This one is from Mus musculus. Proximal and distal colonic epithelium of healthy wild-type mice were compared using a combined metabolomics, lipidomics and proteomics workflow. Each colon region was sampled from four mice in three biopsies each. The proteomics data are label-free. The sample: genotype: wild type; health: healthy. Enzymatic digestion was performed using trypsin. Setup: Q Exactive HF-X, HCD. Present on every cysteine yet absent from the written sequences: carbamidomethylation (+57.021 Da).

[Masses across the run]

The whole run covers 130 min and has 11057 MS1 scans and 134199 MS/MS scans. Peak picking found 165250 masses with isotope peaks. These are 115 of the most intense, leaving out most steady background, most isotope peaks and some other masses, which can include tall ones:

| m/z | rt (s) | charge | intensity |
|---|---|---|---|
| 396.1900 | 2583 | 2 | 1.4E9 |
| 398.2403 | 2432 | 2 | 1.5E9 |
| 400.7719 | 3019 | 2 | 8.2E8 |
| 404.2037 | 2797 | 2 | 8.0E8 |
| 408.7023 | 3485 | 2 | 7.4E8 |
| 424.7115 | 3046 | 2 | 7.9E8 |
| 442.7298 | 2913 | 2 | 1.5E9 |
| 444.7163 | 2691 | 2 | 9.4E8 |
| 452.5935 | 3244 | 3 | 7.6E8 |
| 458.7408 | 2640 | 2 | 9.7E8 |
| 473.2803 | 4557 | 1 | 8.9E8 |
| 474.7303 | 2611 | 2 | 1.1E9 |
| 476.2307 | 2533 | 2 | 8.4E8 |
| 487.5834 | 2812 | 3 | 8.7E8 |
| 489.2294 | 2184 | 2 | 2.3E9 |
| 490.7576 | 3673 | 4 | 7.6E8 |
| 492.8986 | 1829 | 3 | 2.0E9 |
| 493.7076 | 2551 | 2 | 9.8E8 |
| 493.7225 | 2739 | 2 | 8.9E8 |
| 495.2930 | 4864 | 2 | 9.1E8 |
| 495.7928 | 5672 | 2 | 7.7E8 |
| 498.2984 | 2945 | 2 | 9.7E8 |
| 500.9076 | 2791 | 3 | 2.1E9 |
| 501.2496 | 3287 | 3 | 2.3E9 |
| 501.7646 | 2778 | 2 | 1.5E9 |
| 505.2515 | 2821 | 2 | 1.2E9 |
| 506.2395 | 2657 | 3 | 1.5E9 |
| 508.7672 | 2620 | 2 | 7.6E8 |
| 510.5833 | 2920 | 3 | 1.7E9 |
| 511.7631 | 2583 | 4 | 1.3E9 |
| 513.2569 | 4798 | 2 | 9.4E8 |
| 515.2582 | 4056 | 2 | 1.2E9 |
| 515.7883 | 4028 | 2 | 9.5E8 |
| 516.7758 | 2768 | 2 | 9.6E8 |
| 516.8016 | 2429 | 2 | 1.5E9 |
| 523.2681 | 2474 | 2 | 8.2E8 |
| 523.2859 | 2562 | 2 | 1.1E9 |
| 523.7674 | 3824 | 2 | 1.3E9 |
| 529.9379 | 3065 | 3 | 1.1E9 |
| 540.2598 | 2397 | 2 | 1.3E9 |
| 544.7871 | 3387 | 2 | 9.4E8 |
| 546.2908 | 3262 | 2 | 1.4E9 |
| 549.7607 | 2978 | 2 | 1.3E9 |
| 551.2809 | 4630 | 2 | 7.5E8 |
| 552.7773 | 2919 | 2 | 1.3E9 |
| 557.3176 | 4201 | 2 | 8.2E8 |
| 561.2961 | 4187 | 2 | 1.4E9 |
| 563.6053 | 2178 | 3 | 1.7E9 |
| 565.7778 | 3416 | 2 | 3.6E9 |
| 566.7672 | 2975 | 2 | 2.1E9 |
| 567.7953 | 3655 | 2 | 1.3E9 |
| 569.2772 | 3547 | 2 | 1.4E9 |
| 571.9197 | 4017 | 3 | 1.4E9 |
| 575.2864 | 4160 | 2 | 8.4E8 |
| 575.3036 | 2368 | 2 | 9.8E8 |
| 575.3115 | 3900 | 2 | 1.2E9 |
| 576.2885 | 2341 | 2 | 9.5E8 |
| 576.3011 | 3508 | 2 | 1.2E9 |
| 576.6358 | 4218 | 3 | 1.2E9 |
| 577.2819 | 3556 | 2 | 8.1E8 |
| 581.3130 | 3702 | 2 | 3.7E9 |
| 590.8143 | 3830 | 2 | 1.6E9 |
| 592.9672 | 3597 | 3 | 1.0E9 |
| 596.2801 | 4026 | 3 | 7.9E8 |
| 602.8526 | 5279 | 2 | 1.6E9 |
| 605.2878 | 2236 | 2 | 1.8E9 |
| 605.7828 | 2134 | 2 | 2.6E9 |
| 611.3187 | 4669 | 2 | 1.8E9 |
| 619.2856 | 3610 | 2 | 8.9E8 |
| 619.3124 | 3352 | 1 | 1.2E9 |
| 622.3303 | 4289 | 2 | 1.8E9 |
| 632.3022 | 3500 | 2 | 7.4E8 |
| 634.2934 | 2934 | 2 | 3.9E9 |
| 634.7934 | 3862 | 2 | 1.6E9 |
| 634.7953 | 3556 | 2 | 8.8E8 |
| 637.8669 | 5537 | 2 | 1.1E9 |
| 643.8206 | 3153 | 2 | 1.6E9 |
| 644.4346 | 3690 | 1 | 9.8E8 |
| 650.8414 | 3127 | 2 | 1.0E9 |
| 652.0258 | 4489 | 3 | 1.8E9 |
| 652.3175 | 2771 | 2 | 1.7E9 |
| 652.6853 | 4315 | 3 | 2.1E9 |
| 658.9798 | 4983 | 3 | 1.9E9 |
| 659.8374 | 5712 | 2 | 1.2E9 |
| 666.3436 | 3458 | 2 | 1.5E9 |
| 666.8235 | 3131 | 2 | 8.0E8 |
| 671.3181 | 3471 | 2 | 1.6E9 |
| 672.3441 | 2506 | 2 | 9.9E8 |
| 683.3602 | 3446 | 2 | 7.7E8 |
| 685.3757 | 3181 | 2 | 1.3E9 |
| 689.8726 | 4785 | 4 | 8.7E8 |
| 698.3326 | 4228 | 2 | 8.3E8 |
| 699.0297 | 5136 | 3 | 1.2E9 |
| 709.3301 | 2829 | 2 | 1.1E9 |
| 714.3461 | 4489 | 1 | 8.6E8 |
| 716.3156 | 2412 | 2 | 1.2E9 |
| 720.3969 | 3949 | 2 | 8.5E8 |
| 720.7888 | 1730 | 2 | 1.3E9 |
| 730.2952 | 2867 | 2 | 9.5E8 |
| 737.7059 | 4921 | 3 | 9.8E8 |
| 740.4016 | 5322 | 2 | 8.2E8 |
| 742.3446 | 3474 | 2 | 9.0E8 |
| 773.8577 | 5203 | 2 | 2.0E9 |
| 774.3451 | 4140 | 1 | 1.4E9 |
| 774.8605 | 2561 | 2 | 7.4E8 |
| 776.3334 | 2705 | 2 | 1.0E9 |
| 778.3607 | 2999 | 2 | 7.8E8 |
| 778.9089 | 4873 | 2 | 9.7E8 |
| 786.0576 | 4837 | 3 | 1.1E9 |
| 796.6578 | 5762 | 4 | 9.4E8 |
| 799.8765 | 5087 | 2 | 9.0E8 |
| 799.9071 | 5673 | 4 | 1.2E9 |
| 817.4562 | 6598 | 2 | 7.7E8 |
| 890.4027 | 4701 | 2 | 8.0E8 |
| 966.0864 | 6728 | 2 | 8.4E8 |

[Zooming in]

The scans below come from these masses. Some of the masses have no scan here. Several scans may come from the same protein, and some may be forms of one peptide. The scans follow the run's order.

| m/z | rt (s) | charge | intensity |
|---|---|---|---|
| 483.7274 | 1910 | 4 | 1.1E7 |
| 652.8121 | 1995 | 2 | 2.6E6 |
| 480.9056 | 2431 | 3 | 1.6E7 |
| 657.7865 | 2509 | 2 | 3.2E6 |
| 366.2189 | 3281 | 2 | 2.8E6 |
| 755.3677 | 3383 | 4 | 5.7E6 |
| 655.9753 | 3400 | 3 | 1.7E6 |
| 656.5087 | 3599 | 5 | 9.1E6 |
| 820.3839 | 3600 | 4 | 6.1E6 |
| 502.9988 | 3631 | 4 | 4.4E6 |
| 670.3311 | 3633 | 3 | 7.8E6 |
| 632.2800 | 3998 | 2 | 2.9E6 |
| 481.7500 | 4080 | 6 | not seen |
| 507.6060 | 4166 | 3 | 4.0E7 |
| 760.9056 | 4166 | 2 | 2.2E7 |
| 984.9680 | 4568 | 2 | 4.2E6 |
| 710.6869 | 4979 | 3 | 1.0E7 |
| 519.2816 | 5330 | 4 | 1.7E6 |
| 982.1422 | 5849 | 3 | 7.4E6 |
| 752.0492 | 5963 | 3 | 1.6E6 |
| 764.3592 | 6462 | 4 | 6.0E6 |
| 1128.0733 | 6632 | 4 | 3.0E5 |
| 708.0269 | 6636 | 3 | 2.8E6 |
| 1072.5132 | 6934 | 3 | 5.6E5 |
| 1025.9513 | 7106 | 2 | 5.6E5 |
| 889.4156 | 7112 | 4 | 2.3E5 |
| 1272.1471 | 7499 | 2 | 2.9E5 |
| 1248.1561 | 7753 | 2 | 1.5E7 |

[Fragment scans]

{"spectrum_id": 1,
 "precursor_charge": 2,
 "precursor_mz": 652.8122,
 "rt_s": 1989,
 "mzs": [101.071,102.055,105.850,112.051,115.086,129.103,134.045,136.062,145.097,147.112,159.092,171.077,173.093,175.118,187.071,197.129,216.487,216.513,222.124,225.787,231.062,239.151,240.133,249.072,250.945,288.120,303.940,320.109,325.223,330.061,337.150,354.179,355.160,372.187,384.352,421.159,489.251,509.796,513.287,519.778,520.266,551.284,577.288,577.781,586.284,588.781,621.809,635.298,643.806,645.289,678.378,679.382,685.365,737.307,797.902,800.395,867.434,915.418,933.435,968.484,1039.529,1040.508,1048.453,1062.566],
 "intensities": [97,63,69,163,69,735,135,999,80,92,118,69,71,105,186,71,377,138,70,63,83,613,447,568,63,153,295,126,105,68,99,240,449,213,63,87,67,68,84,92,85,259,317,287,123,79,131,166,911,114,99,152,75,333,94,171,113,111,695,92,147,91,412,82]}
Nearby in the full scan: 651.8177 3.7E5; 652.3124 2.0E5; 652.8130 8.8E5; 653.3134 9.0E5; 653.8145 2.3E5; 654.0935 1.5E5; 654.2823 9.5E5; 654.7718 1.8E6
Candidates, best first:
1. QKDPVKGMTADD | confident
Source protein: Phosphatidylinositol transfer protein alpha isoform (Pitpna, P53810)
Labelled peaks:
  643.81 parent-H2O^2
  933.44 y9
  239.15 b2-H2O
  249.07 y2
  355.16 b3-NH3
  240.13 b2-NH3
  1048.45 y10
  737.31 y7
  577.29 b11-H2O^2
  577.78 b11-NH3^2
  551.28 b5-NH3
  354.18 b3-H2O
  372.19 b3
  187.07 int. AD
  288.12 int. TAD
  679.38 b6-NH3
  1039.53 b10-NH3
  134.05 y1
  320.11 y3
  586.28 b11^2
  867.43 b8-NH3
  915.42 y9-H2O
  325.22 int. PVK
  101.07 a1
  519.78 b10-H2O^2
  968.48 b9-NH3
  421.16 y4
  520.27 b10-NH3^2
  513.29 int. PVKGM
  231.06 y2-H2O
  145.10 int. TA-CO
  588.78 y11^2
  197.13 int. PV
  173.09 int. TA

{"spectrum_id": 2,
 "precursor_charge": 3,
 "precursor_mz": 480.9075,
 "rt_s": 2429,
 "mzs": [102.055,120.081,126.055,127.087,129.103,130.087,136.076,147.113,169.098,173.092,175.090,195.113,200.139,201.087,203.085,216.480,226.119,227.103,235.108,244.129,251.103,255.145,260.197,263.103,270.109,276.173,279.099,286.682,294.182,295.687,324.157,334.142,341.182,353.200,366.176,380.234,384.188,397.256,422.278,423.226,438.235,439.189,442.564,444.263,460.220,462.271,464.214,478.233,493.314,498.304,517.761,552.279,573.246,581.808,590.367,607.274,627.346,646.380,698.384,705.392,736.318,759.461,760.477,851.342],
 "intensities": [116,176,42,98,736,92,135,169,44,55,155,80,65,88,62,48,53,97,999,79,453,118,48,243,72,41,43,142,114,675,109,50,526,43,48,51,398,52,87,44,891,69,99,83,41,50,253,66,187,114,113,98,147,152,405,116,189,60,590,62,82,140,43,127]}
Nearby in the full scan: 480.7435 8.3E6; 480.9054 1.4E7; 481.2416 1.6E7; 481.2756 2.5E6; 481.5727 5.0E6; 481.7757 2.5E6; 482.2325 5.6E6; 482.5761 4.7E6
Candidates, best first:
1. DYKAEEDPAKFK | confident
Source protein: Phosphatidylinositol transfer protein alpha isoform (Pitpna, P53810)
Labelled peaks:
  129.10 y1-H2O
  295.69 y5^2
  251.10 a2
  590.37 y5
  493.31 y4
  120.08 immonium F
  147.11 y1
  581.81 y10^2
  136.08 immonium Y
  851.34 b7
  102.06 immonium E
  607.27 b5
  294.18 y2
  517.76 y9^2
  442.56 y11^3
  130.09 y1-NH3
  422.28 y3
  444.26 int. PAKF
  736.32 b6
  478.23 b4
  705.39 y6
  279.10 b2
  353.20 y6^2
  276.17 y2-H2O
  460.22 b4-H2O
Probable co-eluting peptide: DFAETHIK, charge 2, m/z 480.74; its peaks: y2 260.20, b2 263.10, b3 334.14, y3 397.26, y4 498.30, y5 627.35, y6 698.38

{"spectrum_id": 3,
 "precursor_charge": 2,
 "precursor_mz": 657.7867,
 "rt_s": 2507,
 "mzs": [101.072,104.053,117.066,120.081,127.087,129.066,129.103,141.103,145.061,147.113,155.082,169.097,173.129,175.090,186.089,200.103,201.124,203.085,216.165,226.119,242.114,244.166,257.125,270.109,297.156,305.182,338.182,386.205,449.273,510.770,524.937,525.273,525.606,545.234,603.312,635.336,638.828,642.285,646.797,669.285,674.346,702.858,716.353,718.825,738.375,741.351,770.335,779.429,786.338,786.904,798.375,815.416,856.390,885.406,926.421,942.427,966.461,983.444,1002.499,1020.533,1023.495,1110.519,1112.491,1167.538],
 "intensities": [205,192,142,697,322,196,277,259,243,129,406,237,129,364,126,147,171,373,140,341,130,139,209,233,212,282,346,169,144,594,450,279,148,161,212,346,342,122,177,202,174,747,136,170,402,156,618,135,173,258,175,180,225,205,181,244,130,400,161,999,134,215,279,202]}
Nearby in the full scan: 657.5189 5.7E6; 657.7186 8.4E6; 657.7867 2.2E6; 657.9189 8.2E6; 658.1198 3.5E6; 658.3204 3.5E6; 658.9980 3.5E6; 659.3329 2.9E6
Candidates, best first:
1. MAEGGVTSEDYR | confident
Source protein: Ataxin-3 (Atxn3, Q9CVD2)
Labelled peaks:
  770.34 y6
  983.44 y9
  203.09 b2
  175.09 a2
  338.18 y2
  1112.49 y10
  669.29 y5
  104.05 immonium M
  926.42 y8
  545.23 b6

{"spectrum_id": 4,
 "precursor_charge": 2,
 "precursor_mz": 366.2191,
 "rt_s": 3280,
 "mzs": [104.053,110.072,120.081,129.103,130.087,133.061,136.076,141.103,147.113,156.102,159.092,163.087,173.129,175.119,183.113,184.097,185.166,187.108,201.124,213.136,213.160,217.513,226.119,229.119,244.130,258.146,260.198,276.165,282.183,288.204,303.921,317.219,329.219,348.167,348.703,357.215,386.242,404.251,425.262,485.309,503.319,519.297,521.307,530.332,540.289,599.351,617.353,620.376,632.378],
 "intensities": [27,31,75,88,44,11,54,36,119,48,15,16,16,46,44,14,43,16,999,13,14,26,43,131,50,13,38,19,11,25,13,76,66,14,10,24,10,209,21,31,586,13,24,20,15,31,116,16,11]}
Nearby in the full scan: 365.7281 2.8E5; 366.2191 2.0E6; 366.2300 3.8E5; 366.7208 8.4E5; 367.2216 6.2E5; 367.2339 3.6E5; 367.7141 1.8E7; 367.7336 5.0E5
Candidates, best first:
1. DIVSGLK | confident
Source protein: Rho GDP-dissociation inhibitor 2 (Arhgdib, Q61599)
Labelled peaks:
  201.12 a2
  503.32 y5
  404.25 y4
  229.12 b2
  147.11 y1
  129.10 y1-H2O
  317.22 y3
  244.13 int. VSG
  130.09 y1-NH3
  185.17 int. IV-CO
  226.12 int. VSG-H2O
  260.20 y2
  485.31 y5-H2O
  357.22 parent-H2O^2
  187.11 int. VS
  213.16 int. IV
  258.15 int. SGL
  386.24 y4-H2O

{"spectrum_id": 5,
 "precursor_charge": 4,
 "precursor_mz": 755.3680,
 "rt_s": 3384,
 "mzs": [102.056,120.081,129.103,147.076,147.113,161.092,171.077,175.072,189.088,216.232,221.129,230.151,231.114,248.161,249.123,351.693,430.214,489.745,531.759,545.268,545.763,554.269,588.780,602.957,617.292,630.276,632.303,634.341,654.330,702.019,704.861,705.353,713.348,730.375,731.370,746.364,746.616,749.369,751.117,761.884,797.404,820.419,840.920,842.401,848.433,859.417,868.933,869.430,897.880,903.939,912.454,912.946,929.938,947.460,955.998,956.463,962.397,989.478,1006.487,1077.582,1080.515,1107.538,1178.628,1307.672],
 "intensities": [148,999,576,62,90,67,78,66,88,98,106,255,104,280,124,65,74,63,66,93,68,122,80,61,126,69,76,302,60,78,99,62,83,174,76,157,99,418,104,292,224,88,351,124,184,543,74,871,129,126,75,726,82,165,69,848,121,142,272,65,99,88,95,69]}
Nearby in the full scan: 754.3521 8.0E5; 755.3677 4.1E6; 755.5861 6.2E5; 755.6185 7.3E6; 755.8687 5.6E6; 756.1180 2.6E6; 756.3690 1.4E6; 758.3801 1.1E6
Candidates, best first: no confident match

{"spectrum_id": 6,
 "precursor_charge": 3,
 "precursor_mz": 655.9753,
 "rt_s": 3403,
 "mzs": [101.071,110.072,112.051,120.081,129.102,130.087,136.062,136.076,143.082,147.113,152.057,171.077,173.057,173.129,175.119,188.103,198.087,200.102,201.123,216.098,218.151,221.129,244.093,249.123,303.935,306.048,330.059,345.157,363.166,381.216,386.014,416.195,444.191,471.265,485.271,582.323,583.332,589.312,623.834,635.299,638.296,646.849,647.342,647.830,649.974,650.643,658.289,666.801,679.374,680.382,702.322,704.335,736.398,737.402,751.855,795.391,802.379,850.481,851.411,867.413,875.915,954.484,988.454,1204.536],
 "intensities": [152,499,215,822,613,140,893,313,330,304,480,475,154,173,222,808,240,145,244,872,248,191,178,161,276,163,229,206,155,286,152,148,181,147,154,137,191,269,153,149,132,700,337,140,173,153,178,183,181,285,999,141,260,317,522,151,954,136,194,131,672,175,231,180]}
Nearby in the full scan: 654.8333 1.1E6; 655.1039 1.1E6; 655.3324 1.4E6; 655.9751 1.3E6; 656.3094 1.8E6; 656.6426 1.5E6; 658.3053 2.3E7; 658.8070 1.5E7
Candidates, best first:
1. NTFTVAQSEHFDAHYAK | confident
Source protein: Sulfotransferase 1A1 (Sult1a1, P52840)
Labelled peaks:
  702.32 y12^2
  802.38 y14^2
  216.10 b2
  120.08 immonium F
  188.10 a2
  875.92 y15^2
  129.10 y1-H2O
  751.86 y13^2
  110.07 immonium H
  136.08 immonium Y
  147.11 y1
  381.22 y3
  589.31 y5
  218.15 y2
  201.12 y2-NH3
  198.09 b2-H2O
  988.45 y8
  345.16 b3-H2O
  851.41 y7
  221.13 int. TF-CO
  666.80 y11^2
  1204.54 y10
  658.29 y11-NH3^2
  649.97 parent-H2O^3
  249.12 int. TF
  363.17 b3
  101.07 immonium Q
  200.10 int. AQ
  704.34 y6
  130.09 y1-NH3
  867.41 y15-NH3^2

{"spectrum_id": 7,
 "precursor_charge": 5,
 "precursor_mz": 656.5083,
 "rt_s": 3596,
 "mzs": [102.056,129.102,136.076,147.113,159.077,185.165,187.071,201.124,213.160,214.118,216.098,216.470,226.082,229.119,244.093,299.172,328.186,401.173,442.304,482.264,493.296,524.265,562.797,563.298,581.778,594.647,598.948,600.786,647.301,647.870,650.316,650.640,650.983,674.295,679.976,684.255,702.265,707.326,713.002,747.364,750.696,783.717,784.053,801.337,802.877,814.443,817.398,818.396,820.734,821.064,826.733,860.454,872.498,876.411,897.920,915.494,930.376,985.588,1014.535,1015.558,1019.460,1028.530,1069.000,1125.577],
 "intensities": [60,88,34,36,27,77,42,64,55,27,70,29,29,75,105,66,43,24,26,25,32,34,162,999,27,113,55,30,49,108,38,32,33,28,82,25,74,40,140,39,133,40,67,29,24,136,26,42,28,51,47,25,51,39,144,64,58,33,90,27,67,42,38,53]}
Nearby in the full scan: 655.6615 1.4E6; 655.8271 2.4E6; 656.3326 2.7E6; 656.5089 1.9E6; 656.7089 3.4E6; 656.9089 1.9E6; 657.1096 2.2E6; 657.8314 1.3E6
Candidates, best first:
1. NETGGGEGVEVLVNEPYEKDDGEKGQYTHK | fairly confident
Source protein: Phosphatidylinositol transfer protein alpha isoform (Pitpna, P53810)
Labelled peaks:
  897.92 y15^2
  713.00 y18^3
  750.70 y19^3
  244.09 b2
  129.10 y1-H2O
  679.98 y17^3
  702.27 b8
  216.10 a2
  784.05 y20^3 isotope
  1019.46 y17^2
  102.06 immonium E
  930.38 b10
  598.95 y15^3
  826.73 y21^3
  328.19 int. VEV
  783.72 y20^3
  1069.00 y18^2
  147.11 y1
  136.08 immonium Y
  524.27 y9^2
  226.08 b2-H2O
  801.34 b9
  581.78 y10^2
  684.26 b8-H2O

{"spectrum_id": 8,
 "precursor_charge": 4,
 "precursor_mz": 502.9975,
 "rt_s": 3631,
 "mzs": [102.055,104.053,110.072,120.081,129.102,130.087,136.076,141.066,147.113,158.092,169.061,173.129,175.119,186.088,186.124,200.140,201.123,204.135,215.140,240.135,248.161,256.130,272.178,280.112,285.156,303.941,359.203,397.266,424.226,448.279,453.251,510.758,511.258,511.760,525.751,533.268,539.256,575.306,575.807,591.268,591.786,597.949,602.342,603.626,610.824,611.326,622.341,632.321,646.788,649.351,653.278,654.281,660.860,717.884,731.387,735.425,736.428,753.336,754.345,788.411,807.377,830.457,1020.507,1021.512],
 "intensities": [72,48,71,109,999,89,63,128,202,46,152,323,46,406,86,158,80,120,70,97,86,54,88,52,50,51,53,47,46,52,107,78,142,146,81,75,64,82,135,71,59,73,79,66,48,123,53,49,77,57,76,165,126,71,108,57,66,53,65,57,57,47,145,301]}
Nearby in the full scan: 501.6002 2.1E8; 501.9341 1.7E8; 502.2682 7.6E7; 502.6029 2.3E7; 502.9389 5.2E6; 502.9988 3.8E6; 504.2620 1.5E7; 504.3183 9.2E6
Candidates, best first:
1. SLKELQEMDKDDESLTK | fairly confident
Source protein: Rho GDP-dissociation inhibitor 2 (Arhgdib, Q61599)
Labelled peaks:
  129.10 y1-H2O
  173.13 a2
  147.11 y1
  130.09 y1-NH3
  248.16 y2
  525.75 y9^2
  201.12 b2
  646.79 y11-H2O^2
  102.06 immonium E
  591.27 y10^2
  603.63 y15^3
  807.38 y7
  448.28 y4
  104.05 immonium M

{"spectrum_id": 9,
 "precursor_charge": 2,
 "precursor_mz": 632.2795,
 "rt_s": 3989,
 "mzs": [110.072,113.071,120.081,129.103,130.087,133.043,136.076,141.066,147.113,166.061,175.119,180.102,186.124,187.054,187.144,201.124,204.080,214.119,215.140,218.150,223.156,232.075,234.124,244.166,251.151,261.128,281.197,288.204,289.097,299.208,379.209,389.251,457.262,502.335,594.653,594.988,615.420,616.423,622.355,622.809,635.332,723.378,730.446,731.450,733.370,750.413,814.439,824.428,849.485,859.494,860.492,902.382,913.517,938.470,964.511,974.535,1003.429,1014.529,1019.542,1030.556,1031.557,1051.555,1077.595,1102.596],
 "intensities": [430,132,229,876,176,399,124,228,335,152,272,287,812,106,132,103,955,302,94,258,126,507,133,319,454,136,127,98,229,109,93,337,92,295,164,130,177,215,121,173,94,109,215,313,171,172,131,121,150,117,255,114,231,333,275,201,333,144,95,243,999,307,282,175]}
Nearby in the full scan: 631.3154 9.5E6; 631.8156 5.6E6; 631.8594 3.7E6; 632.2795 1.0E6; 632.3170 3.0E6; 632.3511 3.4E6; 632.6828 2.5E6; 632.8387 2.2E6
Candidates, best first:
1. LM[Oxidation]TGCDFTFR | tentative
2. IM[Oxidation]TGCDFTFR | tentative
The I/L forms fit the peaks equally well.
Source protein: Sulfotransferase 1A1 (Sult1a1, P52840)
Labelled peaks (top candidate):
  133.04 immonium C(cam)
  1003.43 y8
  175.12 y1
  120.08 immonium F
  261.13 b2
  902.38 y7
Probable co-eluting peptide: GKLDVQFSGLAK, charge 2, m/z 631.86; its peaks: y1 147.11, b2 186.12, y2 218.15, b3 299.21, y6 622.36, y7 750.41, y8 849.49, y9 964.51, y10 1077.60

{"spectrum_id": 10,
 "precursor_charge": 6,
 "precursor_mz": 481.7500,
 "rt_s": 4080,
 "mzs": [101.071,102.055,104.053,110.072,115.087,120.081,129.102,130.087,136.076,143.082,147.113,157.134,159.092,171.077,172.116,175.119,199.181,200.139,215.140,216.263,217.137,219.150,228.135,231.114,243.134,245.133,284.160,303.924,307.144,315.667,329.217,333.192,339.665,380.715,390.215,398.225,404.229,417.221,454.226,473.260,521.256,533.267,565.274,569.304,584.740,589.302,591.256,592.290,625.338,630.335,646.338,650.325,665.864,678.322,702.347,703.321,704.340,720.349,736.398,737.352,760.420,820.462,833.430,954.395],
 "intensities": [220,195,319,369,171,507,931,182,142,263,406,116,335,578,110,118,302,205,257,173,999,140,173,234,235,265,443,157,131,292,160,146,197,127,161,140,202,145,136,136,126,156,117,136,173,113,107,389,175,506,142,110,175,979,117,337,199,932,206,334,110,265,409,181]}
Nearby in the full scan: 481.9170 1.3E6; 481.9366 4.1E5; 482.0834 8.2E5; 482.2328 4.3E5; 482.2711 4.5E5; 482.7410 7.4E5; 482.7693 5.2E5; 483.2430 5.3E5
Candidates, best first:
1. IETWHKPDLGTQENVHKLEPEAWK | fairly confident
Source protein: Phosphatidylinositol transfer protein alpha isoform (Pitpna, P53810)
Labelled peaks:
  129.10 y1-H2O
  630.34 y5
  147.11 y1
  110.07 immonium H
  159.09 immonium W
  315.67 y5^2
  215.14 a2
  243.13 b2
  101.07 immonium Q
  404.23 y3
  102.06 immonium E
  130.09 y1-NH3
  533.27 y4
  333.19 y2
  569.30 y9^2
  589.30 b10^2
Probable co-eluting peptide: MLQAMGWK, charge 2, m/z 482.74; its peaks: b2 245.13, y3 390.22, y4 521.26, y5 592.29, y6 720.35, y7 833.43

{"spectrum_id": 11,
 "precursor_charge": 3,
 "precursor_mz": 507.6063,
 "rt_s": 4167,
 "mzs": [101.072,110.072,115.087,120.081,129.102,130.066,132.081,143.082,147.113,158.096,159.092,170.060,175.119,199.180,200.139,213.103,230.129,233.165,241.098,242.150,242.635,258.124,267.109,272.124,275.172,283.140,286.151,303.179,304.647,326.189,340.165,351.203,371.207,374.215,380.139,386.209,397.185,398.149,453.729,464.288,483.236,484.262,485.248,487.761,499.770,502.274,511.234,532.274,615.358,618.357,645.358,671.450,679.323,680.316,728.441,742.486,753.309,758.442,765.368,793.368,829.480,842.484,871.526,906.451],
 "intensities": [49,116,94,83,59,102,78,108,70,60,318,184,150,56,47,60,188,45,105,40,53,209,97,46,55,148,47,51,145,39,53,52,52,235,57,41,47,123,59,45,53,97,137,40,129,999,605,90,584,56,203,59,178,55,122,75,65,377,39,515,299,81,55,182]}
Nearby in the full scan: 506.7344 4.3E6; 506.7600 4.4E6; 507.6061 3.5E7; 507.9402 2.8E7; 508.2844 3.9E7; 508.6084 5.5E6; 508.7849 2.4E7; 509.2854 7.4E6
Candidates, best first:
1. HEMLPANLIQAQR | confident
Source protein: 6-phosphogluconate dehydrogenase, decarboxylating (Pgd, Q9DCD0)
Labelled peaks:
  502.27 y4
  511.23 b4
  615.36 y5
  793.37 b7
  374.22 y3
  906.45 b8
  679.32 b6
  175.12 y1
  283.14 int. PAN
  304.65 b5^2
  485.25 y4-NH3
  398.15 b3
  728.44 y6
  110.07 immonium H
  267.11 b2
  484.26 y4-H2O
  842.48 y7
  453.73 b8^2
  380.14 b3-H2O
  340.17 b6^2
  483.24 a4
  303.18 y2
  101.07 immonium Q
  397.19 b7^2
  286.15 y2-NH3
  242.15 int. IQ
  765.37 a7
Probable co-eluting peptide: WALLQEQK, charge 2, m/z 508.28; its peaks: y1 147.11, b2 258.12, y2 275.17, b3 371.21, y4 532.27, y5 645.36, y6 758.44, y7 829.48

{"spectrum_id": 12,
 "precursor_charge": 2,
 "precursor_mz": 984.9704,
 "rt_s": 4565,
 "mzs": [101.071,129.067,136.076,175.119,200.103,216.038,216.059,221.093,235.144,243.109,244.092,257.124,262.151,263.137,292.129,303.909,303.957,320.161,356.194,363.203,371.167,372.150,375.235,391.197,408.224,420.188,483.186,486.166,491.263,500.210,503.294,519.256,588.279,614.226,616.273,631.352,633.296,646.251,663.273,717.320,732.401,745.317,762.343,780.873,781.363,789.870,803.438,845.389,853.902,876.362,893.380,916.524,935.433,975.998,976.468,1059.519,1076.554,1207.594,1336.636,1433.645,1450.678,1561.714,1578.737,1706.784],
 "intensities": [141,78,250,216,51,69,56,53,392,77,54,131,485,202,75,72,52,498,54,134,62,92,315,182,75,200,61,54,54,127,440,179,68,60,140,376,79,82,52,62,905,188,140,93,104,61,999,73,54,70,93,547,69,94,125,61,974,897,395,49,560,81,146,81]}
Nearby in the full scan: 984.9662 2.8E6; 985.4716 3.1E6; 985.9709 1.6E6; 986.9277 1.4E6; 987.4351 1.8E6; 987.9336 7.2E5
Candidates, best first:
1. VYGAQNEMCLATQQLSR | confident
Source protein: DCC-interacting protein 13-beta (Appl2, Q8K3G9)
Labelled peaks:
  803.44 y7
  1076.55 y9
  732.40 y6
  1207.59 y10
  1450.68 y12
  916.52 y8
  320.16 b3
  262.15 y2
  503.29 y4
  1336.64 y11
  235.14 a2
  631.35 y5
  375.24 y3
  136.08 immonium Y
  175.12 y1
  263.14 b2
  420.19 int. YGAQ
  745.32 b7-NH3
  391.20 b4
  519.26 b5
  1578.74 y13
  101.07 immonium Q
  762.34 b7
  616.27 b6-NH3
  363.20 a4
  257.12 int. QQ
  781.36 y13-NH3^2
  893.38 b8
  780.87 y13-H2O^2
  372.15 int. QNE
  1561.71 y13-NH3
  1706.78 y15
  633.30 b6
  129.07 int. GA
  243.11 int. QN
  292.13 int. YGA
  845.39 y15-NH3^2
  876.36 b8-NH3
  935.43 y16^2
  371.17 int. GAQN
  789.87 y13^2
  1059.52 y9-NH3
  491.26 a5
  244.09 int. NE
  853.90 y15^2
  221.09 int. YG
  200.10 int. AQ
  1433.65 y12-NH3

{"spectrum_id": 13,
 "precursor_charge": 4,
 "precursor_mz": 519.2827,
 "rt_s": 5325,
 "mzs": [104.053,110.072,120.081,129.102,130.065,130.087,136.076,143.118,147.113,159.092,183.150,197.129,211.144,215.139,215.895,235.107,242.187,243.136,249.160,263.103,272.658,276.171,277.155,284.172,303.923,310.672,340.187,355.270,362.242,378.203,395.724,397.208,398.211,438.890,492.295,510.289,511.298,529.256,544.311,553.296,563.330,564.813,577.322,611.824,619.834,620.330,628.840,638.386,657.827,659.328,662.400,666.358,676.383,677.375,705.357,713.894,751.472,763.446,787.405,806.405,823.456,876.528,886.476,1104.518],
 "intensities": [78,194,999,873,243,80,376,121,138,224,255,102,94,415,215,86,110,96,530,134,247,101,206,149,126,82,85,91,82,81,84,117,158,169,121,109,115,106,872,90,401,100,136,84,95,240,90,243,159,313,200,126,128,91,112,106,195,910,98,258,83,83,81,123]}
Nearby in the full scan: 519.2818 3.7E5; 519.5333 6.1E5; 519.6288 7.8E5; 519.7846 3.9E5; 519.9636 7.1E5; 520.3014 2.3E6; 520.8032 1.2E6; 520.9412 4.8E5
Candidates, best first:
1. FKWWGLQNKVENFIHK | confident
Source protein: Phosphatidylinositol transfer protein alpha isoform (Pitpna, P53810)
Labelled peaks:
  120.08 immonium F
  129.10 y1-H2O
  620.33 y10-NH3^2
  159.09 immonium W
  110.07 immonium H
  284.17 y2
  147.11 y1
  676.38 y11-H2O^2
  705.36 b5
  713.89 y12^2
  276.17 b2
  564.81 y9^2
  787.41 y6
  619.83 y10-H2O^2
  628.84 y10^2
  886.48 y7
  130.09 y1-NH3
Probable co-eluting peptide: LKIPEGLFDPSNVK, charge 3, m/z 519.63; its peaks: b2 242.19, b3 355.27, y5 544.31, b6 638.39, b7 751.47, y7 806.41

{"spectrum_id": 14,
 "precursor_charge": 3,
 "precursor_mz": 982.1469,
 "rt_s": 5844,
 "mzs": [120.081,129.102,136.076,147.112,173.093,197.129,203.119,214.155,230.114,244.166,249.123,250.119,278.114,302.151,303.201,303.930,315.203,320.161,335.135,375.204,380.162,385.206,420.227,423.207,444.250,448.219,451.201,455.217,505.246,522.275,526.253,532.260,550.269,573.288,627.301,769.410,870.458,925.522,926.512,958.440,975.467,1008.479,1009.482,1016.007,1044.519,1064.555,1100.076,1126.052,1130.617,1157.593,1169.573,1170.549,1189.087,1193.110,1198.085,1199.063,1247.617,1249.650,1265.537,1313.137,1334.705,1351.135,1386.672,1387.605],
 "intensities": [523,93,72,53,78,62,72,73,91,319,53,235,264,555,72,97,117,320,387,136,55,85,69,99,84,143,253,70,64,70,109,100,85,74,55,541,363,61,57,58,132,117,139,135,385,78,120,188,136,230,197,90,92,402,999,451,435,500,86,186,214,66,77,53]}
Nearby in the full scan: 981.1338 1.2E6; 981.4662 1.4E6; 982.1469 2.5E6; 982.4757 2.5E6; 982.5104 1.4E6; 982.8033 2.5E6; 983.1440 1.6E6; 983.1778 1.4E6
Candidates, best first:
1. ATFMVGSYGPRPEEYEFLTPVEEAPK | confident
Source protein: Rho GDP-dissociation inhibitor 2 (Arhgdib, Q61599)
Labelled peaks:
  1198.09 y21^2
  302.15 b3-H2O
  769.41 y7
  120.08 immonium F
  1247.62 y22^2
  1044.52 y18^2
  870.46 y8
  320.16 b3
  244.17 y2
  451.20 b4
  1169.57 y20^2
  1126.05 y19^2
  1313.14 y23^2
  1130.62 y10
  1016.01 y17^2
  315.20 y3
  526.25 int. PVEEA
  532.26 b5-H2O
  423.21 a4
  129.10 y1-H2O
  1189.09 y21-H2O^2
  385.21 y7^2
  550.27 b5
  444.25 y4
  173.09 b2
  1386.67 y24^2
  573.29 y5
  136.08 immonium Y
  455.22 int. PVEE
  522.28 a5
  1351.14 b24^2
  197.13 int. PV
  380.16 int. TFM
  147.11 y1
  249.12 int. TF

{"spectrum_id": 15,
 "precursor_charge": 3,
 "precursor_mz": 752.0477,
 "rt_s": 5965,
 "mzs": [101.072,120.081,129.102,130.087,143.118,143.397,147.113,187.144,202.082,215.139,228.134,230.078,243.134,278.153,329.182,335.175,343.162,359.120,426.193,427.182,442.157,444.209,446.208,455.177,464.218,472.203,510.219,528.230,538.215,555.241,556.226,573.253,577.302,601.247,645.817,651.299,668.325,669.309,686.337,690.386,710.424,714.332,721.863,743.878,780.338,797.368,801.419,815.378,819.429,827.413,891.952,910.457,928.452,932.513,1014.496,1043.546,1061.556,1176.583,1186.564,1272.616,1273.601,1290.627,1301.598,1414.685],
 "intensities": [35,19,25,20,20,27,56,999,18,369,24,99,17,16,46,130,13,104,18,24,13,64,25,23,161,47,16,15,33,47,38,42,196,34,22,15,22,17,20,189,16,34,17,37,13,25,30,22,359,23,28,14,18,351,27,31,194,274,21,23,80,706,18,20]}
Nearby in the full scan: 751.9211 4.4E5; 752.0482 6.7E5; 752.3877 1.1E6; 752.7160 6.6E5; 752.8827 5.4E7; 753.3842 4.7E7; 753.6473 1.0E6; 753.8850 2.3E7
Candidates, best first:
1. EAASILQELQVETYGSMEKK | tentative
Source protein: 26S proteasome non-ATPase regulatory subunit 12 (Psmd12, Q9D8W5), if the peptide is right
Labelled peaks:
  147.11 y1
  101.07 immonium Q
  891.95 y15^2
  129.10 y1-H2O
  130.09 y1-NH3
  528.23 y9-NH3^2
Probable co-eluting peptide: TLNDELEIIEGMK, charge 2, m/z 752.88; its peaks: b2 215.14, y2 278.15, b3 329.18, y3 335.18, b4 444.21, y4 464.22, b5 573.25, y5 577.30, b6 686.34, y6 690.39, b7 815.38, y7 819.43, y8 932.51, y9 1061.56, y10 1176.58, y11 1290.63

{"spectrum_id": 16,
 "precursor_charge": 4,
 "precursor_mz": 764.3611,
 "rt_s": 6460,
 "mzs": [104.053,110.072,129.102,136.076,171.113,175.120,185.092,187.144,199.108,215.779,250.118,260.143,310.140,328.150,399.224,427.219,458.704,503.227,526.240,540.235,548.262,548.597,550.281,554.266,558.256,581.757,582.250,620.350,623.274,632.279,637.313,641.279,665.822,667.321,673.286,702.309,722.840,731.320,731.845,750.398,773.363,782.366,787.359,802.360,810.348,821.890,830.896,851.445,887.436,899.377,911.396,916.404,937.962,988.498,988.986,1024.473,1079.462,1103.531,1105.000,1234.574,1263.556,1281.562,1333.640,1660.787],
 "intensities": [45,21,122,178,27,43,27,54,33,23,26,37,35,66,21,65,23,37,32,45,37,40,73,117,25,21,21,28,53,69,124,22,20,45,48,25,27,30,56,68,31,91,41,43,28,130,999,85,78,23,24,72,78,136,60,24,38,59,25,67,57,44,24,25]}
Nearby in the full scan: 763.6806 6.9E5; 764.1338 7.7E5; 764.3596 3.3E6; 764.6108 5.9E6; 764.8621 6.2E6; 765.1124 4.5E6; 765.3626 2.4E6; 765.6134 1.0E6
Candidates, best first:
1. MKENPMANYTTIPTEVMDHTISPFMR | confident
Source protein: a variant or close relative of Sulfotransferase 1A1 (Sult1a1, P52840)
Labelled peaks:
  830.90 y14^2
  136.08 immonium Y
  988.50 y8
  821.89 y14-H2O^2
  637.31 y5
  554.27 y14^3
  782.37 y13^2
  851.45 y7
  887.44 y15^2
  937.96 y16^2
  550.28 y4
  916.40 b8
  632.28 b11-H2O^2
  750.40 y6
  1234.57 y10
  328.15 int. PTE
  427.22 int. PTEV
  1103.53 y9
  1263.56 b11-H2O
  731.85 y12^2
  673.29 int. PTEVMD
  104.05 immonium M
  667.32 y11^2
  540.24 b9^2
  1281.56 b11
  802.36 b7
  175.12 y1
  1079.46 b9
  503.23 b4
  260.14 b2
  310.14 int. PTE-H2O
  199.11 int. PT
  773.36 y13-H2O^2
  731.32 b6
  722.84 y12-H2O^2
  171.11 int. PT-CO
  185.09 int. SP
  1660.79 y14
  558.26 int. PTEVM
  1333.64 y11
  458.70 b8^2
  899.38 b8-NH3
  641.28 b11^2
  581.76 b10-H2O^2
  110.07 immonium H
  399.22 int. TISP
  582.25 b10-NH3^2

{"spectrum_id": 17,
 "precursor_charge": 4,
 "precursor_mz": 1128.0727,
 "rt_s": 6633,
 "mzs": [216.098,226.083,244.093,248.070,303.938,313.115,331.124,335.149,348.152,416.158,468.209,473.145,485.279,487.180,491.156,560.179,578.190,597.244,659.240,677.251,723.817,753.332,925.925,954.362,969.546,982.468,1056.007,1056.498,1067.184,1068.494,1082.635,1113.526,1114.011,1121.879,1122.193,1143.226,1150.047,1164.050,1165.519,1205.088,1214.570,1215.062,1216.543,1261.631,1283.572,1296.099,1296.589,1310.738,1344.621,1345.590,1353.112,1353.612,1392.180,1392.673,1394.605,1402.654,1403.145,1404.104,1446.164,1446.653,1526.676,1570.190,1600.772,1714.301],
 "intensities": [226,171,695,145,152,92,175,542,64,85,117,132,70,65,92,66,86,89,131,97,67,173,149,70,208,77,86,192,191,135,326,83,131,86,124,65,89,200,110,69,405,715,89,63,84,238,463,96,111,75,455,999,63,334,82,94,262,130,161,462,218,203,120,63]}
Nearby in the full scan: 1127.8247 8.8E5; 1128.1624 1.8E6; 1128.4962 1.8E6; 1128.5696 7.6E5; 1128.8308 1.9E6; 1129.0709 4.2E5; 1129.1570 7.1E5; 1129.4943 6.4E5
Candidates, best first:
1. RVISTGVQAGIPMPCFTTALSFYDGYRHEMLPANLIQAQR | tentative
Source protein: 6-phosphogluconate dehydrogenase, decarboxylating (Pgd, Q9DCD0), if the peptide is right
Labelled peaks:
  1082.64 b11
  969.55 b10
  1067.18 y27^3
  1310.74 b13
  485.28 b10^2
  1205.09 y20^2
  1143.23 y29^3
  1261.63 y21^2
  1714.30 y29^2
Probable co-eluting peptide: NESCSVNYTTDFIYQLYSEEGKGVFDCR, charge 3, m/z 1127.83; its peaks: b2 244.09, b3 331.12, y2 335.15, b4 491.16, b5 578.19, y4 597.24, b6 677.25, y6 753.33, b8 954.36, y11 1283.57

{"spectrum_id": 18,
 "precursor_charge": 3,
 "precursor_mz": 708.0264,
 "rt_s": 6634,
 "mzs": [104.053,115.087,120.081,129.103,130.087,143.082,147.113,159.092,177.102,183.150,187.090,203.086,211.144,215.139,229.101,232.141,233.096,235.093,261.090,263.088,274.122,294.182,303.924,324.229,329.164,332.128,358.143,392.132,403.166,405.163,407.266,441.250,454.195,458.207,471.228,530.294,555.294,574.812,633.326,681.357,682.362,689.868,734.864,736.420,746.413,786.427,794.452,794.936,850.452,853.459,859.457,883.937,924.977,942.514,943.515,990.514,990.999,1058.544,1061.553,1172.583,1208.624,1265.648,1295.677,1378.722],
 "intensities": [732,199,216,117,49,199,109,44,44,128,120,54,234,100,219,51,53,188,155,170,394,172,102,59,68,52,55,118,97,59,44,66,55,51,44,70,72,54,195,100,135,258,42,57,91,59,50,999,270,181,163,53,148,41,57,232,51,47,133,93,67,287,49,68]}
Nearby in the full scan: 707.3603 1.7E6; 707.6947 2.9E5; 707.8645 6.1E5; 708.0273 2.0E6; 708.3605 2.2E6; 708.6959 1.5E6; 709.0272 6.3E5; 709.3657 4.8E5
Candidates, best first:
1. AAMMEPLIGFAHGQINFFK | confident
Source protein: DCC-interacting protein 13-beta (Appl2, Q8K3G9)
Labelled peaks:
  794.94 y14^2
  104.05 immonium M
  274.12 b3
  1265.65 y11
  850.45 y15-H2O^2
  689.87 y12^2
  211.14 int. PL
  990.51 y8
  120.08 immonium F
  143.08 b2
  115.09 a2
  633.33 y11^2
  235.09 int. MM-CO
  853.46 y7
  294.18 y2
  263.09 int. MM
  859.46 y15^2
  261.09 int. ME
  924.98 y16^2
  1061.55 y9
  183.15 int. PL-CO
  392.13 int. MME
  129.10 y1-H2O
  147.11 y1
  681.36 y12-NH3^2
  746.41 y13^2
  555.29 y4
  1378.72 y12
  1208.62 y10
  441.25 y3
  786.43 y14-NH3^2
  324.23 int. PLI
  405.16 b4
  358.14 int. MEP
  203.09 int. AM
  233.10 int. ME-CO
  130.09 y1-NH3
  471.23 int. MEPL

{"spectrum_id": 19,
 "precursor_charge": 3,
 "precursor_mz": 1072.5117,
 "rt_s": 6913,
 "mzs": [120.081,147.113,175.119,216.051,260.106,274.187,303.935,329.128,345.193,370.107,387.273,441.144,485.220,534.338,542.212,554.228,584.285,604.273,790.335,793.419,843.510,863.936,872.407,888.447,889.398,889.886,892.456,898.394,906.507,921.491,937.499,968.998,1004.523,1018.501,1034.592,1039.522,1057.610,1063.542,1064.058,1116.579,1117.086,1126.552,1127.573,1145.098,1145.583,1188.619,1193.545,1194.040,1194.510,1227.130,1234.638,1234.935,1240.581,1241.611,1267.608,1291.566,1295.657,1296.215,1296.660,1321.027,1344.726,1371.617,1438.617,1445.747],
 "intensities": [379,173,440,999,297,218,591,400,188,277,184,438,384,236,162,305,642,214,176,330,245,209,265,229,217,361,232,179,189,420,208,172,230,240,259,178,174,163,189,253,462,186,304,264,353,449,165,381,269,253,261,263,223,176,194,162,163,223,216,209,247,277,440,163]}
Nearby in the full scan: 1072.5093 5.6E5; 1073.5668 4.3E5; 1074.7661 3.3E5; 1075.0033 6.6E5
Candidates, best first:
1. RTNPFGETEDGSFPEAEDSLLQQMFIVR as its M+2 isotope | fairly confident
Source protein: DCC-interacting protein 13-beta (Appl2, Q8K3G9)
Labelled peaks:
  175.12 y1
  1438.62 b13
  921.49 y7
  120.08 immonium F
  1034.59 y8
  534.34 y4
  888.45 y15^2
  274.19 y2
  387.27 y3
  1291.57 b12

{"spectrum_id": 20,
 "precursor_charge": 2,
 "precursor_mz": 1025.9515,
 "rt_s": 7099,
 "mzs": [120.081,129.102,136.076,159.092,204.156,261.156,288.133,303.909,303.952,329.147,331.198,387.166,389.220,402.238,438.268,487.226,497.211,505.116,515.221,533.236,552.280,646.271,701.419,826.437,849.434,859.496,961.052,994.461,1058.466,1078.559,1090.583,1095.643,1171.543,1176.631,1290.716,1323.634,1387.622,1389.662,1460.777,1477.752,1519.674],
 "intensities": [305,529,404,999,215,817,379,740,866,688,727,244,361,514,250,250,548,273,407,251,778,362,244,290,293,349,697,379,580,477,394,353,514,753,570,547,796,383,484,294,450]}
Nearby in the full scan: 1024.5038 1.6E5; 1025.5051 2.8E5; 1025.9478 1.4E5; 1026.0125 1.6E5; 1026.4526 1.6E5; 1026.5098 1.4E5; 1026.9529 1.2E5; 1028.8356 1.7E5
Candidates, best first:
1. SGTTWMSEIMDM[Oxidation]IYQGGK | tentative
2. SGTTWMSEIM[Oxidation]DMIYQGGK | doubtful
The site of the modification is ambiguous.
Source protein: a variant or close relative of Sulfotransferase 1A1 (Sult1a1, P52840)
Labelled peaks (top candidate):
  159.09 immonium W
  261.16 y3
  1387.62 y12
  552.28 y5
  329.15 b4-H2O
  1058.47 y9
  1323.63 y12-CH4SO
  129.10 y1-H2O
  1171.54 y10
  515.22 b5-H2O
  136.08 immonium Y
  994.46 y9-CH4SO
  646.27 b6-H2O
  389.22 y4
  533.24 b5

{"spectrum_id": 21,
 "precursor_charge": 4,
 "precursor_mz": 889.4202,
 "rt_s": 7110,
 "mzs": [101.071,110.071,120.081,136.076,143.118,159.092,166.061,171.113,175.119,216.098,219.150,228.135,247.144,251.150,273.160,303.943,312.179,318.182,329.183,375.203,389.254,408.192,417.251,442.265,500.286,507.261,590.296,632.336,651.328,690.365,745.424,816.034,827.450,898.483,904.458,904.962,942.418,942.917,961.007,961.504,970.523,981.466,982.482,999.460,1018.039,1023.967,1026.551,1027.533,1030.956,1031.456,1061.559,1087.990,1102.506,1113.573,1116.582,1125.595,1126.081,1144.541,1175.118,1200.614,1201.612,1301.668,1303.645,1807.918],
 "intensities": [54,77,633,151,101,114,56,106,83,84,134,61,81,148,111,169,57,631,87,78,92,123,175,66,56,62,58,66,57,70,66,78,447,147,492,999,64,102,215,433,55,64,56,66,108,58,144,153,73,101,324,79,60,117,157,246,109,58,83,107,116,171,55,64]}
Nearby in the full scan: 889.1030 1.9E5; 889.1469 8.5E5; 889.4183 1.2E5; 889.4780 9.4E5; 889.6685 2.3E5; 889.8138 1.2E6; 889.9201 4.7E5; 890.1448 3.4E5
Candidates, best first:
1. LHPDPGTWESFLENFMDGKVSYGSWYQHVK | tentative
Source protein: Sulfotransferase 1A1 (Sult1a1, P52840), if the peptide is right
Labelled peaks:
  120.08 immonium F
  136.08 immonium Y
  251.15 b2
  159.09 immonium W
  942.92 b16-NH3^2
  1087.99 y18^2
  110.07 immonium H
  942.42 b16-H2O^2
  1102.51 b10-H2O
  1144.54 y19^2
  101.07 immonium Q
Probable co-eluting peptide: GIFVQSLIPFYVTSSGAAPASFLHR, charge 3, m/z 889.15; its peaks: b2 171.11, y1 175.12, y2 312.18, b3 318.18, b4 417.25, b6 632.34, b7 745.42, y7 827.45, y10 1026.55, y11 1113.57, y12 1200.61, y13 1301.67, y17 1807.92

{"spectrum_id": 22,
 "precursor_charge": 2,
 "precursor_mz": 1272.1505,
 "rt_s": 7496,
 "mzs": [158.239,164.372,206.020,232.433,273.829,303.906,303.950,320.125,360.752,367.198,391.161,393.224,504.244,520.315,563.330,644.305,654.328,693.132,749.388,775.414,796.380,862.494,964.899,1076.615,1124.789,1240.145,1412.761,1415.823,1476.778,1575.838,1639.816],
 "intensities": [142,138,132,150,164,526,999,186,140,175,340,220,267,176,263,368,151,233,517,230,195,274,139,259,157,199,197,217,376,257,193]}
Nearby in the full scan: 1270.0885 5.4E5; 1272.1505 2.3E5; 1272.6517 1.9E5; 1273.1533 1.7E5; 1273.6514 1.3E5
Candidates, best first:
1. W[Dioxidation]TAISALEYGM[Oxidation]PVTLIGEAVFAR | doubtful
2. W[Dioxidation]TAISALEYGMP[Oxidation]VTLIGEAVFAR | doubtful
The site of the modification is ambiguous.
Source protein: 6-phosphogluconate dehydrogenase, decarboxylating (Pgd, Q9DCD0), if the peptide is right
Labelled peaks (top candidate):
  749.39 y7
  1476.78 y14
  644.31 b6-H2O
  391.16 b3
  862.49 y8
  504.24 b4
  563.33 y5
  1076.62 y10
  393.22 y3
  1240.15 parent-CH4SO^2
  320.13 b2

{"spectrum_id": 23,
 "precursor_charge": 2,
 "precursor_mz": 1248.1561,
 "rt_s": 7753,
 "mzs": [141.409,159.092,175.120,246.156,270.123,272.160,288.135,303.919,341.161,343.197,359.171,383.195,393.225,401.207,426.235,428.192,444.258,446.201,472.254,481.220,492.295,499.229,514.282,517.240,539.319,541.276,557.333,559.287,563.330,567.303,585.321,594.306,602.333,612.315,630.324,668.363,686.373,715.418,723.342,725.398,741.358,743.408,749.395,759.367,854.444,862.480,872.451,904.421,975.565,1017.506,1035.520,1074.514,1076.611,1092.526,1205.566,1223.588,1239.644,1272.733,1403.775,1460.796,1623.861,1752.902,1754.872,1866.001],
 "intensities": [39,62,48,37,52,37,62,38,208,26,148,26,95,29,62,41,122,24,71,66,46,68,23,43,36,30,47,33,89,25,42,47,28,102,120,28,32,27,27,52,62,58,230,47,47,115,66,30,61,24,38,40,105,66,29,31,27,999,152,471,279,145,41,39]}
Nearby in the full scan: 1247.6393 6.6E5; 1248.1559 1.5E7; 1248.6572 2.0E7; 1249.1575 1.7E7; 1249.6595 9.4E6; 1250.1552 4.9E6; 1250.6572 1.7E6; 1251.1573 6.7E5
Candidates, best first:
1. WTAISALEYGMPVTLIGEAVFAR | confident
Source protein: 6-phosphogluconate dehydrogenase, decarboxylating (Pgd, Q9DCD0)
Labelled peaks:
  1272.73 y12
  1460.80 y14
  1623.86 y15
  749.40 y7
  341.16 b3-H2O
  1403.78 y13
  359.17 b3
  1752.90 y16
  444.26 a4
  630.32 b6
  862.48 y8
  1076.61 y10
  612.32 b6-H2O
  393.23 y3
  563.33 y5
  472.25 b4
  872.45 b8
  159.09 immonium W
  288.14 b2
  975.57 y9
  743.41 b7
  270.12 b2-H2O
  725.40 b7-H2O
  175.12 y1
  854.44 b8-H2O
  492.30 y4
  1866.00 y17
  1035.52 b9
  272.16 int. AIS
  246.16 y2
  559.29 b5
  1223.59 b11
  541.28 b5-H2O
  1205.57 b11-H2O
  401.21 int. SALE
  602.33 a6
  1239.64 parent-NH3^2
  715.42 a7
  343.20 int. AISA
  1017.51 b9-H2O

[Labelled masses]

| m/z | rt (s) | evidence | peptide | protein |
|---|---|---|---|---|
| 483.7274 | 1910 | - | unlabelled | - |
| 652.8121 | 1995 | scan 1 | QKDPVKGMTADD | Pitpna |
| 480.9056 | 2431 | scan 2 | DYKAEEDPAKFK | Pitpna |
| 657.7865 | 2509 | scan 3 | MAEGGVTSEDYR | Atxn3 |
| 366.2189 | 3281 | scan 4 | DIVSGLK | Arhgdib |
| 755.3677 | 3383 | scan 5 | unlabelled | - |
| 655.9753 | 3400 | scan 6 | NTFTVAQSEHFDAHYAK | Sult1a1 |
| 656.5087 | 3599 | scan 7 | NETGGGEGVEVLVNEPYEKDDGEKGQYTHK | Pitpna |
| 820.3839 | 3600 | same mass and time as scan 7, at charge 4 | NETGGGEGVEVLVNEPYEKDDGEKGQYTHK | Pitpna |
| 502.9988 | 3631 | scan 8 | SLKELQEMDKDDESLTK | Arhgdib |
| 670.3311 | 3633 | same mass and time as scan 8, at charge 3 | SLKELQEMDKDDESLTK | Arhgdib |
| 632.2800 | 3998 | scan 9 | LM[Oxidation]TGCDFTFR (I or L uncertain) | Sult1a1 |
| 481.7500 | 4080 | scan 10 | IETWHKPDLGTQENVHKLEPEAWK | Pitpna |
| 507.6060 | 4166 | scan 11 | HEMLPANLIQAQR | Pgd |
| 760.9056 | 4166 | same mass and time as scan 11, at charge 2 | HEMLPANLIQAQR | Pgd |
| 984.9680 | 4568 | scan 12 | VYGAQNEMCLATQQLSR | Appl2 |
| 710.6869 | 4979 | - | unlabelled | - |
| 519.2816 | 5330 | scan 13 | FKWWGLQNKVENFIHK | Pitpna |
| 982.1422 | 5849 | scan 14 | ATFMVGSYGPRPEEYEFLTPVEEAPK | Arhgdib |
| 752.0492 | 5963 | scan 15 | EAASILQELQVETYGSMEKK (uncertain) | Psmd12, if the peptide is right |
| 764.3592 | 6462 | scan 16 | MKENPMANYTTIPTEVMDHTISPFMR | a variant or close relative of Sult1a1 |
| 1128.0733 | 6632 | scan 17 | RVISTGVQAGIPMPCFTTALSFYDGYRHEMLPANLIQAQR (uncertain) | Pgd, if the peptide is right |
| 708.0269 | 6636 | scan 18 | AAMMEPLIGFAHGQINFFK | Appl2 |
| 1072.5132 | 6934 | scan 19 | RTNPFGETEDGSFPEAEDSLLQQMFIVR as its M+2 isotope | Appl2 |
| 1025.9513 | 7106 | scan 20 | SGTTWMSEIMDM[Oxidation]IYQGGK (site uncertain) | a variant or close relative of Sult1a1 |
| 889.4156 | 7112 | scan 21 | LHPDPGTWESFLENFMDGKVSYGSWYQHVK (uncertain) | Sult1a1, if the peptide is right |
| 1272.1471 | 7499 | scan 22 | W[Dioxidation]TAISALEYGM[Oxidation]PVTLIGEAVFAR (only a guess) | Pgd, if the peptide is right |
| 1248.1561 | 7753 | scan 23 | WTAISALEYGMPVTLIGEAVFAR | Pgd |

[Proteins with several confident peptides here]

- Scans 1, 2, 7, 10 and 13: 5 peptides of Phosphatidylinositol transfer protein alpha isoform (Pitpna, P53810). These scans cover residues 32-61, 112-135, 154-165, 201-216 and 260-271 of its 271 residues.
- Scans 4, 8 and 14: 3 peptides of Rho GDP-dissociation inhibitor 2 (Arhgdib, Q61599). These scans cover residues 30-46, 117-123 and 138-163 of its 200 residues.
- Scans 6, 9, 16 and 20: 4 peptides of Sulfotransferase 1A1 (Sult1a1, P52840) or of its close relatives. Scan 21 may belong here too.
- Scans 11 and 23: 2 peptides of 6-phosphogluconate dehydrogenase, decarboxylating (Pgd, Q9DCD0). These scans cover residues 266-288 and 435-447 of its 483 residues. Scans 17 and 22 may belong here too.
- Scans 12, 18 and 19: 3 peptides of DCC-interacting protein 13-beta (Appl2, Q8K3G9). These scans cover residues 47-63, 194-212 and 468-495 of its 662 residues.